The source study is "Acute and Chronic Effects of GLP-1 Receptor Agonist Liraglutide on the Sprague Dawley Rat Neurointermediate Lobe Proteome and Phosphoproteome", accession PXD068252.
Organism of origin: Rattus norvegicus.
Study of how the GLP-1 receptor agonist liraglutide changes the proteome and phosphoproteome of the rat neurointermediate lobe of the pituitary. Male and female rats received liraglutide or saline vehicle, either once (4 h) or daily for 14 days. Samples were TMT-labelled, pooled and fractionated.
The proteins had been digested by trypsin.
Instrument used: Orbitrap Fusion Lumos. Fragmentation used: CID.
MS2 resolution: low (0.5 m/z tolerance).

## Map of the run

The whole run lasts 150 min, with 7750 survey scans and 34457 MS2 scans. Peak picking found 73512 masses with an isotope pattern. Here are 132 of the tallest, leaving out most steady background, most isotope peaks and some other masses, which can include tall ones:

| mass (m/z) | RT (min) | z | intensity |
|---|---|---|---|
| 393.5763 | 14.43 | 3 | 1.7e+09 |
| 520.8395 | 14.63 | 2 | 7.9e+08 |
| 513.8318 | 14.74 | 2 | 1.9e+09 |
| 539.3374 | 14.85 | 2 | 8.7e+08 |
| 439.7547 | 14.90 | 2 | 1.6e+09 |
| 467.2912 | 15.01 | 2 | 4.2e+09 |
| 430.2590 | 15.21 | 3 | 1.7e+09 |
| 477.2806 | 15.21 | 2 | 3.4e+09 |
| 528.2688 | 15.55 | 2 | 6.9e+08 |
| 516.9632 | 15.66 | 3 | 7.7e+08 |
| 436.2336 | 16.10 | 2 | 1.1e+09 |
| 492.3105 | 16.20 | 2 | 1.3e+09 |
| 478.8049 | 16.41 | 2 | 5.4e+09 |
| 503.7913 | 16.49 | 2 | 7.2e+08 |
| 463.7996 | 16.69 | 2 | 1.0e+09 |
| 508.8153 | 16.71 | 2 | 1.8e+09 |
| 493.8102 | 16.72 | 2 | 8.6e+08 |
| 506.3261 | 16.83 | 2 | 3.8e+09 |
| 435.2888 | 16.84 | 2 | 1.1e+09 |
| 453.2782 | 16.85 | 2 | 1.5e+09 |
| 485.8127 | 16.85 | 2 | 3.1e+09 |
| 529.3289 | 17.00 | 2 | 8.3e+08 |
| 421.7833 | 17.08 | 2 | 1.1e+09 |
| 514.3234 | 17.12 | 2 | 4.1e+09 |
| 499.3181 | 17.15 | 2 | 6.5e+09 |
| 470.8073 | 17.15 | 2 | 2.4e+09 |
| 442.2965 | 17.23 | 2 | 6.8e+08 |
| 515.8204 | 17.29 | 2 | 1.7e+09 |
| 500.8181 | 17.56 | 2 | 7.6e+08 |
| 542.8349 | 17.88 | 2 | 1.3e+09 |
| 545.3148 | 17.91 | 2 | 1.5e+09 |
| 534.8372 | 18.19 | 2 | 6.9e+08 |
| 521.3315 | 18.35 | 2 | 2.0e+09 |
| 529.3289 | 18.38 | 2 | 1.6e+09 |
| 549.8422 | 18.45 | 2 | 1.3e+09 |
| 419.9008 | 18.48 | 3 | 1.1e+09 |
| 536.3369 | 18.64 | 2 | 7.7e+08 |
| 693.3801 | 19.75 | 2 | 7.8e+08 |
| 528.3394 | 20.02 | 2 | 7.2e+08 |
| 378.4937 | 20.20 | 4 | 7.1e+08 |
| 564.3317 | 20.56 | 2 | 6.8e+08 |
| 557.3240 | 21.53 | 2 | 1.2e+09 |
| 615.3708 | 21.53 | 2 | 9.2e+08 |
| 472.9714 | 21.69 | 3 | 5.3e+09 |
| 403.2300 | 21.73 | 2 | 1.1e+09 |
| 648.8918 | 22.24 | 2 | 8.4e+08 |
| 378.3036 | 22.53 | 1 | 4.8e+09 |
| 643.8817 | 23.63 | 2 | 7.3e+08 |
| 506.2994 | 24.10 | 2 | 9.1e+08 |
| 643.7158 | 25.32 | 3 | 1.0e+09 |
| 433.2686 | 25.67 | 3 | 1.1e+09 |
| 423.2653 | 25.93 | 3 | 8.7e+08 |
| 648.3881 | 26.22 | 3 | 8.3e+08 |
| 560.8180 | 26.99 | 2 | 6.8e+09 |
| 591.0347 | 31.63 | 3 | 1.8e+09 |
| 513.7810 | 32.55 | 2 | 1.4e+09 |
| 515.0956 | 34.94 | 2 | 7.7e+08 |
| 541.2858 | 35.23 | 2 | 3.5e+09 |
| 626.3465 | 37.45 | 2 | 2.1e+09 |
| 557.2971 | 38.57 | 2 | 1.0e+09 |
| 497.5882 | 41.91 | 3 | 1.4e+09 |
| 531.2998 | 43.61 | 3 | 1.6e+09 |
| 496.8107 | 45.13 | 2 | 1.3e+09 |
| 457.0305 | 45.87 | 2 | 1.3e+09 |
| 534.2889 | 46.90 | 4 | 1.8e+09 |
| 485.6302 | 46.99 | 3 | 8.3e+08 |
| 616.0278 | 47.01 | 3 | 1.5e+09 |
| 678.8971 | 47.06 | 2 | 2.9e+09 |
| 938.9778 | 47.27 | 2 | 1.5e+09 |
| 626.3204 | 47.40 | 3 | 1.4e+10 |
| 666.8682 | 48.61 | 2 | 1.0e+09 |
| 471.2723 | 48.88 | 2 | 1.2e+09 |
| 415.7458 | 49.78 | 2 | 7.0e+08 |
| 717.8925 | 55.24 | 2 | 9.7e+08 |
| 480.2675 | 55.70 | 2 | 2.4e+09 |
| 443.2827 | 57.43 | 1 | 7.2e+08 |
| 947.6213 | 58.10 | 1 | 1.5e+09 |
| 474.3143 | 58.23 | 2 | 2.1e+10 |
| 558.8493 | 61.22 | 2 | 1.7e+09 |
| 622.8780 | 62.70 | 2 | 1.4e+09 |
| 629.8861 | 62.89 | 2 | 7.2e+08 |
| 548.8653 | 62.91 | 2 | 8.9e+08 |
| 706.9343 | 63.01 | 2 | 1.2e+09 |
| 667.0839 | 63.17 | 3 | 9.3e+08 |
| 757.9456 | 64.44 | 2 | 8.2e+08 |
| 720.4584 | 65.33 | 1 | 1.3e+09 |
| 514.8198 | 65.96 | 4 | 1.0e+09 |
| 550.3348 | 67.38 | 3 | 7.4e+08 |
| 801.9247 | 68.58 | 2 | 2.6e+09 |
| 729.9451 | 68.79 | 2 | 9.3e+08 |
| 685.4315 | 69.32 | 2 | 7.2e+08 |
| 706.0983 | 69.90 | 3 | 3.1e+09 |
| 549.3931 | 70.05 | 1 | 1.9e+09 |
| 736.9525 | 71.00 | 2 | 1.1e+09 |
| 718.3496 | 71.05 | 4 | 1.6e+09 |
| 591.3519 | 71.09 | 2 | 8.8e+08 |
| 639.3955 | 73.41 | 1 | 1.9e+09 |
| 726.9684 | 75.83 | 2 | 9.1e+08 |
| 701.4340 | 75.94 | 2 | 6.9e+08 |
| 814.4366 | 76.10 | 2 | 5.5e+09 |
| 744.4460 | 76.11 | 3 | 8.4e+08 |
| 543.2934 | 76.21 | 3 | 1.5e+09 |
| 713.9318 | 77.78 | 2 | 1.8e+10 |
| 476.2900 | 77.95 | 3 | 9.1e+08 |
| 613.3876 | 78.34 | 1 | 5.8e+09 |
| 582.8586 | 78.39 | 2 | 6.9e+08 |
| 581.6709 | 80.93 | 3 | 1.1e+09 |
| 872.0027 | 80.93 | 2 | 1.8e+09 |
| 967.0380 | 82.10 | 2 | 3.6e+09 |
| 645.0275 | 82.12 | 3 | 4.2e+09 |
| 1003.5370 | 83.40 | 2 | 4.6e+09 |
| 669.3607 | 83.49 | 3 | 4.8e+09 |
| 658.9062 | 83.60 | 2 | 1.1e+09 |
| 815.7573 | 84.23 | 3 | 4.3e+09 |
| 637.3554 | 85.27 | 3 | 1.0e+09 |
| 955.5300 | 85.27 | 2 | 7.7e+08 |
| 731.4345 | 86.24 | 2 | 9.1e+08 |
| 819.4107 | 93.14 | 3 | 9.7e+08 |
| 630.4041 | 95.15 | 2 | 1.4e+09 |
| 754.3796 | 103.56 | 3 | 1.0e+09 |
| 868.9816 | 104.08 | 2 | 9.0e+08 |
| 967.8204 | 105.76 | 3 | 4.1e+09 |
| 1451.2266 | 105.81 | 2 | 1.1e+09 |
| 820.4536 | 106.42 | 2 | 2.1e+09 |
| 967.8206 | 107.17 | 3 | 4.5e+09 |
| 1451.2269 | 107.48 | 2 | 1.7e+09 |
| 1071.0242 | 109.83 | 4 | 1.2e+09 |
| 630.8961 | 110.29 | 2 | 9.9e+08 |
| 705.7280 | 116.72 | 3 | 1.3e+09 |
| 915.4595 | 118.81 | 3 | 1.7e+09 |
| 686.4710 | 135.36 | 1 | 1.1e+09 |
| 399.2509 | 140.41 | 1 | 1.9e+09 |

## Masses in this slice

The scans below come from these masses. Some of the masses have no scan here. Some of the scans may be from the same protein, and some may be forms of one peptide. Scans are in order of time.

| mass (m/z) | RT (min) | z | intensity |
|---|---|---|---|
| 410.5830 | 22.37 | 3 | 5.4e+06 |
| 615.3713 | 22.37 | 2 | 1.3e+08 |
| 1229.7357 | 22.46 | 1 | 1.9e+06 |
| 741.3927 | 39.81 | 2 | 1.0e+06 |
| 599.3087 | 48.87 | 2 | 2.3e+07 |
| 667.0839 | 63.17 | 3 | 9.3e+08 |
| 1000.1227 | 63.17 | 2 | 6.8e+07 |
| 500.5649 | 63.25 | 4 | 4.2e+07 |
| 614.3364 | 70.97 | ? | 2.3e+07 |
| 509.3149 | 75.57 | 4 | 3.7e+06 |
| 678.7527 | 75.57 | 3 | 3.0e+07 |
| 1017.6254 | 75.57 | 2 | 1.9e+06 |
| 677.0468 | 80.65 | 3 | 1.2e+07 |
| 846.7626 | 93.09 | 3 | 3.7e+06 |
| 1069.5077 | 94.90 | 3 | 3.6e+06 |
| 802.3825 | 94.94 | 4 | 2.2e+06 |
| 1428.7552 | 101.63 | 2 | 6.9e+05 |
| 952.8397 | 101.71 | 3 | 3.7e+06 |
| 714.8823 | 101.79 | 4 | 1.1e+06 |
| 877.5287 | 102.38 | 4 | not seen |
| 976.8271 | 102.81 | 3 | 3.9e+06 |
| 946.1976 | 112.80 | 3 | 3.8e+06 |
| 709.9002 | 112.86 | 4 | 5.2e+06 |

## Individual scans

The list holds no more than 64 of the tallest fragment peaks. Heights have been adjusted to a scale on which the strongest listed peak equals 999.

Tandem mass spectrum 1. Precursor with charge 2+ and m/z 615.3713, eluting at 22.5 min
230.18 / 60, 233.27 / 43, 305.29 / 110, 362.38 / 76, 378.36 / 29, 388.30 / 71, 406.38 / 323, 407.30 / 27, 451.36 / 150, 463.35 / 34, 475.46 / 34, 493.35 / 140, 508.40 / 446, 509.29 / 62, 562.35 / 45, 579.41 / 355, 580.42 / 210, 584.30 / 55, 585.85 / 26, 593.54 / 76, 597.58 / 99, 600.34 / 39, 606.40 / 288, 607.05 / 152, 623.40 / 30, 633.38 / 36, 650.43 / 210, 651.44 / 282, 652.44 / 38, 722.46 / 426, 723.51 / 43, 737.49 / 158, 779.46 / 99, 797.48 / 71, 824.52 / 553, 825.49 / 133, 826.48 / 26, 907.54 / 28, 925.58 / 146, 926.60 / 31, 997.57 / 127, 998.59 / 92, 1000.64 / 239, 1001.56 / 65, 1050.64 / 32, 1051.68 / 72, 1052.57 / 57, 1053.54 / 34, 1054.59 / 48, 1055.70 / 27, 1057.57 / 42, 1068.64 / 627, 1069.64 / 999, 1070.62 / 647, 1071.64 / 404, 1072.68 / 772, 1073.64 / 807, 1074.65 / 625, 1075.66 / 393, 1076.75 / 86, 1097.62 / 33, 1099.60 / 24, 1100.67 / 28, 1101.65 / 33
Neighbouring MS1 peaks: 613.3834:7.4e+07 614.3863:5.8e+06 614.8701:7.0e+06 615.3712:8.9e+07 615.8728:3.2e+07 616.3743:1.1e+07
Possible identities:
  [TMTpro]-TSSAAGK[TMTpro] 99%
From: H1.3 linker histone, cluster member (H4f3, M0R7B4)
Identified fragments:
ion	m/z
a_1	378.36
b_1	406.38
b_1 isotope	407.30
y_1	451.36
b_2-H2O	475.46
b_2	493.35
y_2	508.40
y_2 isotope	509.29
y_3	579.41
b_3	580.42
precursor-H2O++	606.40
a_4	623.40
y_4	650.43
b_4	651.44
b_4 isotope	652.44
b_5	722.46
b_5 isotope	723.51
y_5	737.49
b_6	779.46
y_6	824.52
y_6 isotope	825.49

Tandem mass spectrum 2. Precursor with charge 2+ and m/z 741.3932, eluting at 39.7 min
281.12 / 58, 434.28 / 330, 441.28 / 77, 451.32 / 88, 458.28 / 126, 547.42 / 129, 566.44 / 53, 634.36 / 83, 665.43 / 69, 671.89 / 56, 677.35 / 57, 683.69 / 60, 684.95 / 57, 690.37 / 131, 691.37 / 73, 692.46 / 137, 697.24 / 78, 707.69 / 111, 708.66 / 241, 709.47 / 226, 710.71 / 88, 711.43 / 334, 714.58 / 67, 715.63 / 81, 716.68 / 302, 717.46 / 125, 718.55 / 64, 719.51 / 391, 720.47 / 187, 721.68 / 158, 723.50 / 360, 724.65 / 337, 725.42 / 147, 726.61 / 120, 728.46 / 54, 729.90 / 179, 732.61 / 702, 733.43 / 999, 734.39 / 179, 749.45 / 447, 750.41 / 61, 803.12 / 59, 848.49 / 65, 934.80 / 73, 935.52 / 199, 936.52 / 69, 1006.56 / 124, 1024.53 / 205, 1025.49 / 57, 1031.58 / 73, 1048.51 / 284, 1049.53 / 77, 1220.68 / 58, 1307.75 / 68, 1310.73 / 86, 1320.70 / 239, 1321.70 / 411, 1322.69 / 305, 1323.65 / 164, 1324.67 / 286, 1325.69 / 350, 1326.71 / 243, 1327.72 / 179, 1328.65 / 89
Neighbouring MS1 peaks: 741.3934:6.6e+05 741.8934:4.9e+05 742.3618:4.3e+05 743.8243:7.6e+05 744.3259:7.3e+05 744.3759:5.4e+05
Possible identities:
  [TMTpro]-EISDSSTPVSR 99%
From: UDP-glucose:glycoprotein glucosyltransferase 1 (Uggt1, Q9JLA3)
Identified fragments:
ion	m/z
b_1	434.28
y_4-NH3	441.28
y_4	458.28
b_2	547.42
b_3	634.36
precursor-H2O++	732.61
y_7	733.43
y_7 isotope	734.39
b_4	749.45
b_4 isotope	750.41
y_8	848.49
y_9	935.52
y_9 isotope	936.52
b_7-H2O	1006.56
b_7	1024.53
b_7 isotope	1025.49
y_10-NH3	1031.58
y_10	1048.51
y_10 isotope	1049.53
b_9	1220.68
b_10	1307.75

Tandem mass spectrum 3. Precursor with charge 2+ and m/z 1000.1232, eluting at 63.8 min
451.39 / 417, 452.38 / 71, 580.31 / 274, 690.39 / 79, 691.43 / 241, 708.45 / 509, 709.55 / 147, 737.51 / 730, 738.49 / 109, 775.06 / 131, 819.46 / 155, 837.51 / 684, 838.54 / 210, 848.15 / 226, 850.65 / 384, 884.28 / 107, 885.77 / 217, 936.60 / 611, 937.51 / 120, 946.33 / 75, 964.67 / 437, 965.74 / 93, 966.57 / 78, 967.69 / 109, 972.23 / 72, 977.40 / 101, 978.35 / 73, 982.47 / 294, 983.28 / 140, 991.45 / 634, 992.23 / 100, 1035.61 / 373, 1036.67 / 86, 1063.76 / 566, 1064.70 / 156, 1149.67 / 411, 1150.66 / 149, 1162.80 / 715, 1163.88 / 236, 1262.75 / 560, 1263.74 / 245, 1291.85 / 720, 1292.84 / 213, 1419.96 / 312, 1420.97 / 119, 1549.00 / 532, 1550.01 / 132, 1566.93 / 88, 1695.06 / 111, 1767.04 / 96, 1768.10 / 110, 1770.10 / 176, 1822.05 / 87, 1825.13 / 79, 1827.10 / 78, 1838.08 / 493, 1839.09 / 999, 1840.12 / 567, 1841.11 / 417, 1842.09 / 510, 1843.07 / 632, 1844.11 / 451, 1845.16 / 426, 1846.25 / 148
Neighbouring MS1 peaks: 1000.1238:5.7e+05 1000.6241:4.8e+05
Possible identities:
  [TMTpro]-K[TMTpro]LNVVEQEK[TMTpro] 99%
From: Alpha-enolase (Eno1, P04764)
Identified fragments:
ion	m/z
y_1	451.39
y_1 isotope	452.38
y_2	580.31
y_3-H2O	690.39
y_3-NH3	691.43
y_3	708.45
b_1	737.51
b_1 isotope	738.49
b_8++	775.06
y_4-H2O	819.46
y_4	837.51
y_4 isotope	838.54
b_2	850.65
y_5	936.60
y_5 isotope	937.51
b_3	964.67
b_3 isotope	965.74
precursor-H2O++	991.45
y_6	1035.61
y_6 isotope	1036.67
b_4	1063.76
b_4 isotope	1064.70
y_7	1149.67
y_7 isotope	1150.66
b_5	1162.80
b_5 isotope	1163.88
y_8	1262.75
y_8 isotope	1263.74
b_6	1291.85
b_6 isotope	1292.84
b_7	1419.96
b_7 isotope	1420.97
b_8	1549.00
b_8 isotope	1550.01

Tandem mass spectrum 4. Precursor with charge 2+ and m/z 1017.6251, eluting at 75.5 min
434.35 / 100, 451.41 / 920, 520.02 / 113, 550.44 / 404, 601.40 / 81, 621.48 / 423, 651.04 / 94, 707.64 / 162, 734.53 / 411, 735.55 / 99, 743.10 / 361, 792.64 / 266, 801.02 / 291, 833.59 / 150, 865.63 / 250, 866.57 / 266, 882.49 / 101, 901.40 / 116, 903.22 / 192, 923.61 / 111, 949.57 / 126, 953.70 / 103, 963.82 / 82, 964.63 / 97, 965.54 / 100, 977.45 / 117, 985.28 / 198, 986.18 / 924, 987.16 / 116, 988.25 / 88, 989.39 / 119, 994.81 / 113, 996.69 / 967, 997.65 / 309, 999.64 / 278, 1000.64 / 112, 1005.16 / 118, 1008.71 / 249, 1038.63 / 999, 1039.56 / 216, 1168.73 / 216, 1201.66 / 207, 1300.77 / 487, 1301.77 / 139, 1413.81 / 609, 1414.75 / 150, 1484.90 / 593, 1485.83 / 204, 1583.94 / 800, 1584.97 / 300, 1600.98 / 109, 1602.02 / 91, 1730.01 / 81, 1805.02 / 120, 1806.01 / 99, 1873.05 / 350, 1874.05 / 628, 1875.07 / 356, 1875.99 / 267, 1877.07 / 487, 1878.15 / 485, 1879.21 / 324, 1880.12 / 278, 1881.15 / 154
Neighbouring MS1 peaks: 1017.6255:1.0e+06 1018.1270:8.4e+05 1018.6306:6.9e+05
Possible identities:
  [TMTpro]-EK[TMTpro]GDYVLAVK[TMTpro] 99%
From: Filamin B (Flnb, A0A0G2JXT8)
Identified fragments:
ion	m/z
b_1 or y_1-NH3	434.35
y_1	451.41
y_2	550.44
b_5++	601.40
y_3	621.48
b_6++	651.04
b_7++	707.64
y_4	734.53
y_4 isotope	735.55
b_8++	743.10
y_9++	801.02
y_5	833.59
b_2	866.57
b_3	923.61
y_6	996.69
y_6 isotope	997.65
precursor-H2O++	1008.71
b_4	1038.63
b_4 isotope	1039.56
y_8	1168.73
b_5	1201.66
b_6	1300.77
b_6 isotope	1301.77
b_7	1413.81
b_7 isotope	1414.75
b_8	1484.90
b_8 isotope	1485.83
b_9	1583.94
b_9 isotope	1584.97
y_9	1600.98
y_9 isotope	1602.02

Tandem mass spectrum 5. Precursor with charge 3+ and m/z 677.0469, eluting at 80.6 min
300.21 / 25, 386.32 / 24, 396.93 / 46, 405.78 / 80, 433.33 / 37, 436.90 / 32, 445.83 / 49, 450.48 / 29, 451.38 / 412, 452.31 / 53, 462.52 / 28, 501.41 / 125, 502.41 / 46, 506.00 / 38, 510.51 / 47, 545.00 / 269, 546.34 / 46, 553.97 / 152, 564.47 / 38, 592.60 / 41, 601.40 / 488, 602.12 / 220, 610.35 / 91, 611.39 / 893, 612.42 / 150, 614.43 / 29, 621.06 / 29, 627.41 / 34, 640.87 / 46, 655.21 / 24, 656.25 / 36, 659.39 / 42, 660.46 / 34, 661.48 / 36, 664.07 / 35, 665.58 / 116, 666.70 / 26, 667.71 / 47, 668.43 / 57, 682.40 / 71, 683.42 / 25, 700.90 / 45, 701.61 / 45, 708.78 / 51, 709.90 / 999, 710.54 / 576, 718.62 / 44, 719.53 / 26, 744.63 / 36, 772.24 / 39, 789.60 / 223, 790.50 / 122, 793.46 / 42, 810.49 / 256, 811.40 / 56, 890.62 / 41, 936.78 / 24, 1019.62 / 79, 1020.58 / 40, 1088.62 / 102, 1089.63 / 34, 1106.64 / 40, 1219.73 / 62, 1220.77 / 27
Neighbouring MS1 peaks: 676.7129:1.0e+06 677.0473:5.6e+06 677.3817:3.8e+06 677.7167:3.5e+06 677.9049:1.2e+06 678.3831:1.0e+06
Possible identities:
  [TMTpro]-QIGSVTESLQAC[Carbamidomethyl]K[TMTpro] 70%
  [TMTpro]-QIGSVTESIQAC[Carbamidomethyl]K[TMTpro] 25%
Mass alone cannot separate the I and L versions.
From: Alpha-enolase (Eno1, P04764) (or a close relative)
Identified fragments (best match):
ion	m/z
y_4++	405.78
b_6++	445.83
y_1	451.38
y_1 isotope	452.31
b_7-H2O++	501.41
y_6++	506.00
b_7++	510.51
b_8-H2O++	545.00
b_2	546.34
b_8++	553.97
b_9-H2O++	601.40
b_9++	610.35
y_2	611.39
y_2 isotope	612.42
y_8++	621.06
b_10-H2O++	665.58
y_3	682.40
y_3 isotope	683.42
b_11++	709.90
b_5	789.60
b_5 isotope	790.50
y_4-NH3	793.46
y_4	810.49
y_4 isotope	811.40
b_6	890.62
b_7	1019.62
b_7 isotope	1020.58
b_8-H2O	1088.62
b_8	1106.64
b_9	1219.73
b_9 isotope	1220.77

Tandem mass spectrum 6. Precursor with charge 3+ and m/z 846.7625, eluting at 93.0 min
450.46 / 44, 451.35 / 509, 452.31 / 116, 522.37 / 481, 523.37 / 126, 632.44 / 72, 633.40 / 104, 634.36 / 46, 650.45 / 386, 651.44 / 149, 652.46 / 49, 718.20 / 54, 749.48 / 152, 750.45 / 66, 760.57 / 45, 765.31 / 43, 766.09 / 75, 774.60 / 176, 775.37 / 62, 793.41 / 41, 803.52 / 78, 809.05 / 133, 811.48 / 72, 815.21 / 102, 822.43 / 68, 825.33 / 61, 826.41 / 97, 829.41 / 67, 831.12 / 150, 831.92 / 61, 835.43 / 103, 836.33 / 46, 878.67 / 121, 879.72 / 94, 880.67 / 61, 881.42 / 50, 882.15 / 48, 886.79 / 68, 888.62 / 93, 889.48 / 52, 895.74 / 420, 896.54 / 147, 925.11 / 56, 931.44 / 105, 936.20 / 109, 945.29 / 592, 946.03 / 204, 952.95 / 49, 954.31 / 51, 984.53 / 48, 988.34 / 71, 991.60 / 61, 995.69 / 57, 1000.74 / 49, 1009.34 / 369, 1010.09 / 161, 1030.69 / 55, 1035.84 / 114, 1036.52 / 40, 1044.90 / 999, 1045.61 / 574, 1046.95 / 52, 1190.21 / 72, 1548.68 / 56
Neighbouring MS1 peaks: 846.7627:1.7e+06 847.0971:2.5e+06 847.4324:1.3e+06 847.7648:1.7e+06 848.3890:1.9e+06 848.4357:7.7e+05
Possible identities:
  GATELTHEDYMEGILEVQAK[TMTpro] 90%
From: 26S proteasome regulatory subunit 6A (Psmc3, Q63569)
Identified fragments:
ion	m/z
y_1	451.35
y_1 isotope	452.31
y_2	522.37
y_2 isotope	523.37
y_3-H2O	632.44
y_3-NH3	633.40
y_3-NH3 isotope	634.36
y_3	650.45
y_3 isotope	651.44
y_4	749.48
y_4 isotope	750.45
b_14-H2O++	765.31
b_14++	774.60
b_15++	831.12
y_5	878.67
b_16++	895.74
b_17-H2O++	936.20
b_17++	945.29
b_9	954.31
y_6	991.60
b_18++	1009.34
b_19-H2O++ or b_19-NH3++	1035.84
b_19++	1044.90

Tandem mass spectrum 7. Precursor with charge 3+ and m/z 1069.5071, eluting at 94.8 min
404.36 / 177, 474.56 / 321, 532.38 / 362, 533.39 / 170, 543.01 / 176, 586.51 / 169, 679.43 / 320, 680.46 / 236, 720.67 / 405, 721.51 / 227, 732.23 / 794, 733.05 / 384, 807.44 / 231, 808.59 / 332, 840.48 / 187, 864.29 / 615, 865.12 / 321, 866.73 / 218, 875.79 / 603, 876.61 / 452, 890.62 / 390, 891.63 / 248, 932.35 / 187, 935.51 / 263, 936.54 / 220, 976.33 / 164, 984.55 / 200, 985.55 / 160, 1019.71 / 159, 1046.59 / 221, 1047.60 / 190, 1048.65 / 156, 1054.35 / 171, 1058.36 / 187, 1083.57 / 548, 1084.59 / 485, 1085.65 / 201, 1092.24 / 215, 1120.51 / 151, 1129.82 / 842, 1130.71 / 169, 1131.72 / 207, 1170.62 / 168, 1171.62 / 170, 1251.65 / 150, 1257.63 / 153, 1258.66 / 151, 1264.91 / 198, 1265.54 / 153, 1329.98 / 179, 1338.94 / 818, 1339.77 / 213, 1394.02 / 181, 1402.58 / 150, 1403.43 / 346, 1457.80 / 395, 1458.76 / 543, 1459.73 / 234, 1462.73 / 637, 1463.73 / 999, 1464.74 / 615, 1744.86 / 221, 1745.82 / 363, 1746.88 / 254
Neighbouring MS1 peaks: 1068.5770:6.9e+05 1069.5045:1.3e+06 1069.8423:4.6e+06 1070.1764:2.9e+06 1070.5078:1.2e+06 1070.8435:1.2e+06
Possible identities:
  [TMTpro]-GESFDSGVSSSIGTEPDSVEQQFGAGATR 90%
From: Zinc finger and BTB domain containing 20 (Zbtb20, D4A1U1)
Identified fragments:
ion	m/z
y_4	404.36
y_6	532.38
y_6 isotope	533.39
y_7	679.43
y_14++	732.23
y_8	807.44
b_14++	808.59
b_5	840.48
y_17++	875.79
y_18++	932.35
y_9	935.51
b_7	984.55
b_7 isotope	985.55
y_10-H2O	1046.59
b_8	1083.57
y_23-H2O++	1131.72
b_9	1170.62
b_10	1257.63
b_10 isotope	1258.66
b_22++	1264.91
b_25++	1402.58
b_12	1457.80
y_14	1462.73
b_15	1744.86

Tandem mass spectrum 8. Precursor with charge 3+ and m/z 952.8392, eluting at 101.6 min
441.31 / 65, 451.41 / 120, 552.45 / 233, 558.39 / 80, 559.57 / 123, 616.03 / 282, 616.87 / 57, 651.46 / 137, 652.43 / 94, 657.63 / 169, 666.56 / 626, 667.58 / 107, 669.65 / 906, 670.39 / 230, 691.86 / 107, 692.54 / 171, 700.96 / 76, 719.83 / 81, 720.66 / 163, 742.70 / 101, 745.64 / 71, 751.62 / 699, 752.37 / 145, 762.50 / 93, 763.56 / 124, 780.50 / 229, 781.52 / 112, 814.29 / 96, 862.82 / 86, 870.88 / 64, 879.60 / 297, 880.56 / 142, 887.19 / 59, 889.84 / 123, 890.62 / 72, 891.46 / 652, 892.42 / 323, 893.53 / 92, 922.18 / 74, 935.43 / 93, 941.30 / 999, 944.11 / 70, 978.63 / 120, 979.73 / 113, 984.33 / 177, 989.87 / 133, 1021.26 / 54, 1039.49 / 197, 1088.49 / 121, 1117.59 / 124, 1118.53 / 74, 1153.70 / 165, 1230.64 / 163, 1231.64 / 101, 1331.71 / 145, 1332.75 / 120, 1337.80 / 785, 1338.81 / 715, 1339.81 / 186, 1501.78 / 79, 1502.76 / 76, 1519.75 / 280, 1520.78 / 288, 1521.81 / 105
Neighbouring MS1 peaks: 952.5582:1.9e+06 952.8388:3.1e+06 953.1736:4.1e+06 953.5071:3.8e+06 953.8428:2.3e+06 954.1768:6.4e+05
Possible identities:
  [TMTpro]-AEEQEPELTSTPN[Deamidated]FVVEVTK[TMTpro] 95%
From: Complement component 1 Q subcomponent-binding protein, mitochondrial (C1qbp, O35796)
Identified fragments:
ion	m/z
y_1	451.41
y_2	552.45
b_8++	616.03
y_3	651.46
b_9++	666.56
y_9++	669.65
b_10-H2O++	700.96
y_10++	719.83
b_11-H2O++	751.62
b_4 or y_4-H2O	762.50
y_11++	763.56
y_4	780.50
y_4 isotope	781.52
y_12++	814.29
y_13++	870.88
y_5	879.60
y_5 isotope	880.56
b_5	891.46
b_5 isotope	892.42
y_14++	935.43
y_6	978.63
b_7	1117.59
b_7 isotope	1118.53
b_8	1230.64
b_8 isotope	1231.64
b_9	1331.71
b_9 isotope	1332.75
y_9	1337.80
y_9 isotope	1338.81
b_11-H2O	1501.78
b_11	1519.75
b_11 isotope	1520.78

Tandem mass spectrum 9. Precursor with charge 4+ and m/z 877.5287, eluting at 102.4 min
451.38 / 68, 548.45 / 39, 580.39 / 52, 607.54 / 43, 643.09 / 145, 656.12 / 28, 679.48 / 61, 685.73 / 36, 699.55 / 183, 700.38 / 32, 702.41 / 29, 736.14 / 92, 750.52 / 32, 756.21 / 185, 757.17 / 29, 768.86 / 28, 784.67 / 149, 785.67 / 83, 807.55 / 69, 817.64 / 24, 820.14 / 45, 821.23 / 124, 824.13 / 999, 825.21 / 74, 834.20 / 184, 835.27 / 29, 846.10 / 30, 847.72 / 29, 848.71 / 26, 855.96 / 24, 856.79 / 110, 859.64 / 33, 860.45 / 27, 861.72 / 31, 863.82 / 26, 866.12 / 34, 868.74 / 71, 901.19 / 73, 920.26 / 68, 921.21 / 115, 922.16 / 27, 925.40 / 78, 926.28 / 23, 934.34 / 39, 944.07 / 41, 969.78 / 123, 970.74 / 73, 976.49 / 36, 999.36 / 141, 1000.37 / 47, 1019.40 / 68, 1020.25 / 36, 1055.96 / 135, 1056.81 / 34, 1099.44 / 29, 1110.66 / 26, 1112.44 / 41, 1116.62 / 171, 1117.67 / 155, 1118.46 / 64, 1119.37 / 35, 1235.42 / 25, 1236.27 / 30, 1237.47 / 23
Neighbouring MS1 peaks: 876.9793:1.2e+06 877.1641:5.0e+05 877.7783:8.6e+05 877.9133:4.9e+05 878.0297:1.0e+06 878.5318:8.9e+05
Possible identities:
  [TMTpro]-SK[TMTpro]FGANAILGVSLAVC[Carbamidomethyl]K[TMTpro]AGAVEK[TMTpro] 99%
From: Alpha-enolase (Eno1, P04764)
Identified fragments:
ion	m/z
y_1	451.38
y_2	580.39
b_7++	643.09
y_3	679.48
b_8++	699.55
y_8++ or y_16-H2O+++	736.14
y_4	750.52
b_9++	756.21
b_10++	784.67
y_10++	821.23
b_11++	834.20
y_12++	921.21
b_14++	969.78
y_14++	999.36
y_15++	1055.96
y_16++	1112.44

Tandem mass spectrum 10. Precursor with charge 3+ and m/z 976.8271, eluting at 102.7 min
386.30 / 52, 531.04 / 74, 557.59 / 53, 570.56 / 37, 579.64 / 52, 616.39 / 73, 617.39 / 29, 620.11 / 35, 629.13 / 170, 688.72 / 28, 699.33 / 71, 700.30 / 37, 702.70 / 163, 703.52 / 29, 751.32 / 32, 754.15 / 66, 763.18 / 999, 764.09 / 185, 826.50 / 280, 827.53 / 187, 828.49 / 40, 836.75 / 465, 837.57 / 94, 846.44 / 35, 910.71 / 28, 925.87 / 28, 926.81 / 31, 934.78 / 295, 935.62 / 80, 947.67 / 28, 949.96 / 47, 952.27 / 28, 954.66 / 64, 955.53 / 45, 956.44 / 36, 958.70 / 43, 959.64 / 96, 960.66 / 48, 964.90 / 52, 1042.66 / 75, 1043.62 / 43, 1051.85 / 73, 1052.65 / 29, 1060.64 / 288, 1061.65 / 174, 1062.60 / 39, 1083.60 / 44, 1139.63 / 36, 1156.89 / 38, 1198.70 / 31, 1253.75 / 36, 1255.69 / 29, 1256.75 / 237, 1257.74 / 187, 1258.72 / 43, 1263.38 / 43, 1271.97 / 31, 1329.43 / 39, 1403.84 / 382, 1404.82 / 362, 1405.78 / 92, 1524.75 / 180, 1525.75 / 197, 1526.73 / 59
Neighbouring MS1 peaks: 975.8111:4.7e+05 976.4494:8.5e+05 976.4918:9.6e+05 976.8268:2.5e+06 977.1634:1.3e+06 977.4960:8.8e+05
Possible identities: none found

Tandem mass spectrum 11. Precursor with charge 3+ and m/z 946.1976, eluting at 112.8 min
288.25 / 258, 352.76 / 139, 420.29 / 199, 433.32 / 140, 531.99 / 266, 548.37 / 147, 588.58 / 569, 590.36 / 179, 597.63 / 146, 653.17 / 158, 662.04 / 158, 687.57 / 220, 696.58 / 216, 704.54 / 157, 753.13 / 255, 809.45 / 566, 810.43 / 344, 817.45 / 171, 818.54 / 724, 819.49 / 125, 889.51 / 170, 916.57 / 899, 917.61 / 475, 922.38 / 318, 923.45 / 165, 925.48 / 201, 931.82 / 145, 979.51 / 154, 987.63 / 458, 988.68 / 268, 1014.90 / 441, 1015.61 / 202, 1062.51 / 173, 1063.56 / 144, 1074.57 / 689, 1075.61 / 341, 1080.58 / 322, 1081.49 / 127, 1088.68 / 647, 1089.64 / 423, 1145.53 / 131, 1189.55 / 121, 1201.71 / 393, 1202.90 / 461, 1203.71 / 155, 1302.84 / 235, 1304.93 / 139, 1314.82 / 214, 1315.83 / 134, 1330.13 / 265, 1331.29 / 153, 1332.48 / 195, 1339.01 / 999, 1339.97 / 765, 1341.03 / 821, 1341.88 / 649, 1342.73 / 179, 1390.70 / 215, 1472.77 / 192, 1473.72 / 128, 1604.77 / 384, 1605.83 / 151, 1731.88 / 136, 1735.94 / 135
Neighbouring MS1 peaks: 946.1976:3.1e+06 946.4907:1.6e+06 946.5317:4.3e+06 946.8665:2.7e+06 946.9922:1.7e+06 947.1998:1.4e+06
Possible identities:
  [TMTpro]-QTC[Carbamidomethyl]DLGTLESLLLTAPDRPK[TMTpro] 99%
From: UDP-glucose:glycoprotein glucosyltransferase 1 (Uggt1, Q9JLA3)
Identified fragments:
ion	m/z
y_3++	352.76
b_1	433.32
y_2	548.37
b_9++	662.04
y_3-NH3	687.57
b_10-H2O++	696.58
y_3	704.54
b_11-H2O++	753.13
b_4	809.45
b_4 isotope	810.43
b_12++	818.54
y_4	819.49
y_5	916.57
y_5 isotope	917.61
b_5	922.38
b_5 isotope	923.45
b_14++	925.48
b_6	979.51
y_6	987.63
y_6 isotope	988.68
y_16++	1014.90
b_7-H2O	1062.51
b_7	1080.58
b_7 isotope	1081.49
y_7	1088.68
y_7 isotope	1089.64
b_18++	1145.53
y_8	1201.71
y_19++	1202.90
y_9	1314.82
y_9 isotope	1315.83

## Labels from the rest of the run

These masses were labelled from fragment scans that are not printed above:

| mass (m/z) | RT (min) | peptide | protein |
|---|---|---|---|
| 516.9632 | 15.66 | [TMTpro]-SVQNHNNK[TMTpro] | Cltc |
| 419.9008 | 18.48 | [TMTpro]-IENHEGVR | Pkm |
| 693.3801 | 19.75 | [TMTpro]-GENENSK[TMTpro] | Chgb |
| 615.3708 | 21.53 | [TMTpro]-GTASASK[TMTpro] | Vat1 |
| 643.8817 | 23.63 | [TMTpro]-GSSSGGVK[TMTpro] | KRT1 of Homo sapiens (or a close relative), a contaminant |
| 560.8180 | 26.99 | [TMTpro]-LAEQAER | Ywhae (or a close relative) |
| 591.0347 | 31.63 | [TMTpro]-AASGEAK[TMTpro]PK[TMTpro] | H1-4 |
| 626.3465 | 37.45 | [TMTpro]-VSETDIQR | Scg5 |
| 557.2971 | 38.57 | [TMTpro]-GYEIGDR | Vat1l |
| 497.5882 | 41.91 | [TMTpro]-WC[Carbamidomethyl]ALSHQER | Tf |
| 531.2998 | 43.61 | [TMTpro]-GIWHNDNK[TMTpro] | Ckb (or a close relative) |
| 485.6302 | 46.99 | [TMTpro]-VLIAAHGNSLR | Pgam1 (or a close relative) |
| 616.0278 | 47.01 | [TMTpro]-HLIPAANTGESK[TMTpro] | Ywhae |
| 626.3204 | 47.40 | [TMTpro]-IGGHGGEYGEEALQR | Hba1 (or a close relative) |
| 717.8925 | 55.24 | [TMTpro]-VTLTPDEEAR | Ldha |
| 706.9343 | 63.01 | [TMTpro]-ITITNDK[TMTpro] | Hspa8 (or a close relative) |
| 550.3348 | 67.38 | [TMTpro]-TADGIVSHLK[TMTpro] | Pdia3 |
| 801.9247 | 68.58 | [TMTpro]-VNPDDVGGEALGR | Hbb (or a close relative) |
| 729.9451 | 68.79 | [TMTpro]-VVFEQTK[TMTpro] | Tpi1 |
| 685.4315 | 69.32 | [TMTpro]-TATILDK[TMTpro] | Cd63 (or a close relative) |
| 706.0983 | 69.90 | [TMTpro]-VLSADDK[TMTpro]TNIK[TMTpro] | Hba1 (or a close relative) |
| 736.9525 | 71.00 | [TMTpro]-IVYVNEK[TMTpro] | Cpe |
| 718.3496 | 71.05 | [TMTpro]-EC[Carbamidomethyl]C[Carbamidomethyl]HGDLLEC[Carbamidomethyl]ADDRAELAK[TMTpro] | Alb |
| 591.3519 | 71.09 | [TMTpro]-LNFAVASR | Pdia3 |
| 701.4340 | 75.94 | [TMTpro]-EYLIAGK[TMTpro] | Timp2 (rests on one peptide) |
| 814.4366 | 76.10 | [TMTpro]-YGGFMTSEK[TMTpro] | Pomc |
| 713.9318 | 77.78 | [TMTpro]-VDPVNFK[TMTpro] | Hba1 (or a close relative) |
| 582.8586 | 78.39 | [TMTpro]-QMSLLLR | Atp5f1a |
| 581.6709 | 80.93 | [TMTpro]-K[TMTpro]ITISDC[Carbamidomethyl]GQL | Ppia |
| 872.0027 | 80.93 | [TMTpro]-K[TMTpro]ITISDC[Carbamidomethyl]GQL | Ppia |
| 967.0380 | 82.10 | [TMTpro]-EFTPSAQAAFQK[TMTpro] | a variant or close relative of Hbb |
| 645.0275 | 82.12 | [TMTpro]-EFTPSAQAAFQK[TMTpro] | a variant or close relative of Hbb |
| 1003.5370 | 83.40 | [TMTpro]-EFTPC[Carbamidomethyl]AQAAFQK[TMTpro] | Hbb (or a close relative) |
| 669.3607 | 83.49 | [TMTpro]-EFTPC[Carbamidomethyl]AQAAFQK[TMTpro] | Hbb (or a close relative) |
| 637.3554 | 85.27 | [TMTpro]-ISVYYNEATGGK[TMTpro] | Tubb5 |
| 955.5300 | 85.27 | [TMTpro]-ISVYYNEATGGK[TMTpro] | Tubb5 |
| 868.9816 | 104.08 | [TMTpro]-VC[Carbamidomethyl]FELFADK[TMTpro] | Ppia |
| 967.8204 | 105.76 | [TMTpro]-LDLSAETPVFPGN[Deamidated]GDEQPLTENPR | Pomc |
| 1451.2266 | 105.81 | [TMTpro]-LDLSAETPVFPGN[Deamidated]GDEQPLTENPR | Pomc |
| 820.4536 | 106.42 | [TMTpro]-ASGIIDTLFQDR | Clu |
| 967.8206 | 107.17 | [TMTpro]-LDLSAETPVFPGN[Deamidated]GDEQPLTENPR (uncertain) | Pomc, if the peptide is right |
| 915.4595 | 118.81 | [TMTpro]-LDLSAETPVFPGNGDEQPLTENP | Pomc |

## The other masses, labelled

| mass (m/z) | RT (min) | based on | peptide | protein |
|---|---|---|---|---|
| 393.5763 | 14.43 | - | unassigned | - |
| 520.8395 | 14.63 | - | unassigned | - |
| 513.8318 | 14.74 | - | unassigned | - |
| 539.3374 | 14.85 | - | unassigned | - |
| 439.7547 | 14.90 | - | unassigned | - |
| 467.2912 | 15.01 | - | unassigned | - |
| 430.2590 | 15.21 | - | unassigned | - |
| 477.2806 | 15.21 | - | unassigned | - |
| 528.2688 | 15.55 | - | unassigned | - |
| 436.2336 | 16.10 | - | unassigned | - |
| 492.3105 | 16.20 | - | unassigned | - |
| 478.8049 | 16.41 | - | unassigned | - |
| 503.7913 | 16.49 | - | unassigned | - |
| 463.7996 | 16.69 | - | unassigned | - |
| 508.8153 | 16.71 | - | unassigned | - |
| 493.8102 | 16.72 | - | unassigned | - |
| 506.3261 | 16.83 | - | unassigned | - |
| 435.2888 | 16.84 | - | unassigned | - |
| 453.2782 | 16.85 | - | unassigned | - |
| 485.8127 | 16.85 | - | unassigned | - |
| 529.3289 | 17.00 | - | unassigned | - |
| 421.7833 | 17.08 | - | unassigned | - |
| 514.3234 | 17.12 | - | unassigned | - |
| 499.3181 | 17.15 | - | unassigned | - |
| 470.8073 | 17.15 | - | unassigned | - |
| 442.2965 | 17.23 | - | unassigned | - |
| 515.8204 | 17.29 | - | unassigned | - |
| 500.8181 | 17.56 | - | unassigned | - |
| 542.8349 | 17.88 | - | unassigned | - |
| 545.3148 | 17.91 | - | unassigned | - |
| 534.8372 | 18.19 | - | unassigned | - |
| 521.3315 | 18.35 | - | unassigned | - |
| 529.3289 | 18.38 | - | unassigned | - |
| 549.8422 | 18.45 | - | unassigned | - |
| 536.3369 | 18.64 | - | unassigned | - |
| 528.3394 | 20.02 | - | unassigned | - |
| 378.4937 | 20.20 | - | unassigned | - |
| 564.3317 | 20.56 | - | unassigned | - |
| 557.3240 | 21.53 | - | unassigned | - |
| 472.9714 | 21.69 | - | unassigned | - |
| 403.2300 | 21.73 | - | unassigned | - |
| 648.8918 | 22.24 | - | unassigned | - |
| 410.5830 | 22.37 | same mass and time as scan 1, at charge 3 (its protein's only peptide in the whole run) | [TMTpro]-TSSAAGK[TMTpro] | H4f3 (rests on one peptide) |
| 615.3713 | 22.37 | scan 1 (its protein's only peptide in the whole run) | [TMTpro]-TSSAAGK[TMTpro] | H4f3 (rests on one peptide) |
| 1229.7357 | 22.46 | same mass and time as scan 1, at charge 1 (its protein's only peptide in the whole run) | [TMTpro]-TSSAAGK[TMTpro] | H4f3 (rests on one peptide) |
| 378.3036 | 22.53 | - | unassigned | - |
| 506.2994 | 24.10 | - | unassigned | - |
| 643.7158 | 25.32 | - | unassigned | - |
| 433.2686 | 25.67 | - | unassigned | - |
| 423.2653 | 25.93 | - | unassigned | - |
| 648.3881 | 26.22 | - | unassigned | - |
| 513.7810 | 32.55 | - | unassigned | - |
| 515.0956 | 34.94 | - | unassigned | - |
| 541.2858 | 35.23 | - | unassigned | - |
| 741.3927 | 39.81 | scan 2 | [TMTpro]-EISDSSTPVSR | Uggt1 |
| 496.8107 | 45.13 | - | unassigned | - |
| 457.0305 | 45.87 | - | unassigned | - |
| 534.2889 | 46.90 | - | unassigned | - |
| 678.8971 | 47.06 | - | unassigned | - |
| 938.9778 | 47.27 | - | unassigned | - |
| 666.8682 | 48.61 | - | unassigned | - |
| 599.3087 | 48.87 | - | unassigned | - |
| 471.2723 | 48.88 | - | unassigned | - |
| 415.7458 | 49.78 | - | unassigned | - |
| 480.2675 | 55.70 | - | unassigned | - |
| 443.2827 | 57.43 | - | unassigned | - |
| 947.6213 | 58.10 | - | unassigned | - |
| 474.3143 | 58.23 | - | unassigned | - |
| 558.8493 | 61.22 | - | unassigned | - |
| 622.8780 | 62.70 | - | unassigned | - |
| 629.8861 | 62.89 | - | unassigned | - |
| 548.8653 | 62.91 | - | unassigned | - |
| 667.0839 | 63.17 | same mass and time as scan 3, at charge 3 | [TMTpro]-K[TMTpro]LNVVEQEK[TMTpro] | Eno1 |
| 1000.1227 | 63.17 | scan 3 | [TMTpro]-K[TMTpro]LNVVEQEK[TMTpro] | Eno1 |
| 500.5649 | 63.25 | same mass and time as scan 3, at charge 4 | [TMTpro]-K[TMTpro]LNVVEQEK[TMTpro] | Eno1 |
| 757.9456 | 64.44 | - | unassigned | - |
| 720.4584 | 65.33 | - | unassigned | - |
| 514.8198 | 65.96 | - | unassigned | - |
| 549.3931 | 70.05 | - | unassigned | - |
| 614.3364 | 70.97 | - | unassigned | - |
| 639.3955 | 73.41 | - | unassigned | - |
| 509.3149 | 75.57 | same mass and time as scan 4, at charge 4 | [TMTpro]-EK[TMTpro]GDYVLAVK[TMTpro] | Flnb |
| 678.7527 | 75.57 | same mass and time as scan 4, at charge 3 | [TMTpro]-EK[TMTpro]GDYVLAVK[TMTpro] | Flnb |
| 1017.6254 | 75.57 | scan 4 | [TMTpro]-EK[TMTpro]GDYVLAVK[TMTpro] | Flnb |
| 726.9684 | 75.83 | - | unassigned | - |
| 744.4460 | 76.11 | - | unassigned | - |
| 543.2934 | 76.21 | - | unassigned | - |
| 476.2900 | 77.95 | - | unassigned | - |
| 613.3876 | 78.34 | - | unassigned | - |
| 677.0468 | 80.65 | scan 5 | [TMTpro]-QIGSVTESLQAC[Carbamidomethyl]K[TMTpro] (I or L uncertain) | Eno1 (or a close relative) |
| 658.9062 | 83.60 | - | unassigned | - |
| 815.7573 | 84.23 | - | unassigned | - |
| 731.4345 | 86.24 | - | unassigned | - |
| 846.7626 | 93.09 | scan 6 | GATELTHEDYMEGILEVQAK[TMTpro] | Psmc3 |
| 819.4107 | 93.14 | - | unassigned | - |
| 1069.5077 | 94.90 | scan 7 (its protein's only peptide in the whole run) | [TMTpro]-GESFDSGVSSSIGTEPDSVEQQFGAGATR | Zbtb20 (rests on one peptide) |
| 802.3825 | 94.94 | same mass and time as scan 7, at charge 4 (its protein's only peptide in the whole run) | [TMTpro]-GESFDSGVSSSIGTEPDSVEQQFGAGATR | Zbtb20 (rests on one peptide) |
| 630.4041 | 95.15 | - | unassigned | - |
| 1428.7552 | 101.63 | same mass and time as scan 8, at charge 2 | [TMTpro]-AEEQEPELTSTPN[Deamidated]FVVEVTK[TMTpro] | C1qbp |
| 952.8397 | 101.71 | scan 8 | [TMTpro]-AEEQEPELTSTPN[Deamidated]FVVEVTK[TMTpro] | C1qbp |
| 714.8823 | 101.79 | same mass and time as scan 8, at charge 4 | [TMTpro]-AEEQEPELTSTPN[Deamidated]FVVEVTK[TMTpro] | C1qbp |
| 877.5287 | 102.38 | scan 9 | [TMTpro]-SK[TMTpro]FGANAILGVSLAVC[Carbamidomethyl]K[TMTpro]AGAVEK[TMTpro] | Eno1 |
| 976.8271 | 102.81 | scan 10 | unassigned | - |
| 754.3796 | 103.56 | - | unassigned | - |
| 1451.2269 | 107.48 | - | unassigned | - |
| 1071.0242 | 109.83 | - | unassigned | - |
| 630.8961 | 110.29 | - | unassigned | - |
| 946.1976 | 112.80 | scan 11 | [TMTpro]-QTC[Carbamidomethyl]DLGTLESLLLTAPDRPK[TMTpro] | Uggt1 |
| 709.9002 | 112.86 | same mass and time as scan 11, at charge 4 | [TMTpro]-QTC[Carbamidomethyl]DLGTLESLLLTAPDRPK[TMTpro] | Uggt1 |
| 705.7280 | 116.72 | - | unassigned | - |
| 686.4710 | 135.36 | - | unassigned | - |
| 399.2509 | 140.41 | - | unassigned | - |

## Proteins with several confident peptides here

- Scans 2 and 11: 2 peptides of UDP-glucose:glycoprotein glucosyltransferase 1 (Uggt1, Q9JLA3). These scans cover residues 157-176 and 802-812 of its 1551 residues.
- Scans 3, 5 and 9: 3 peptides of Alpha-enolase (Eno1, P04764). These scans cover residues 81-89, 104-126 and 346-358 of its 434 residues. 1 of the peptides could also come from a close relative.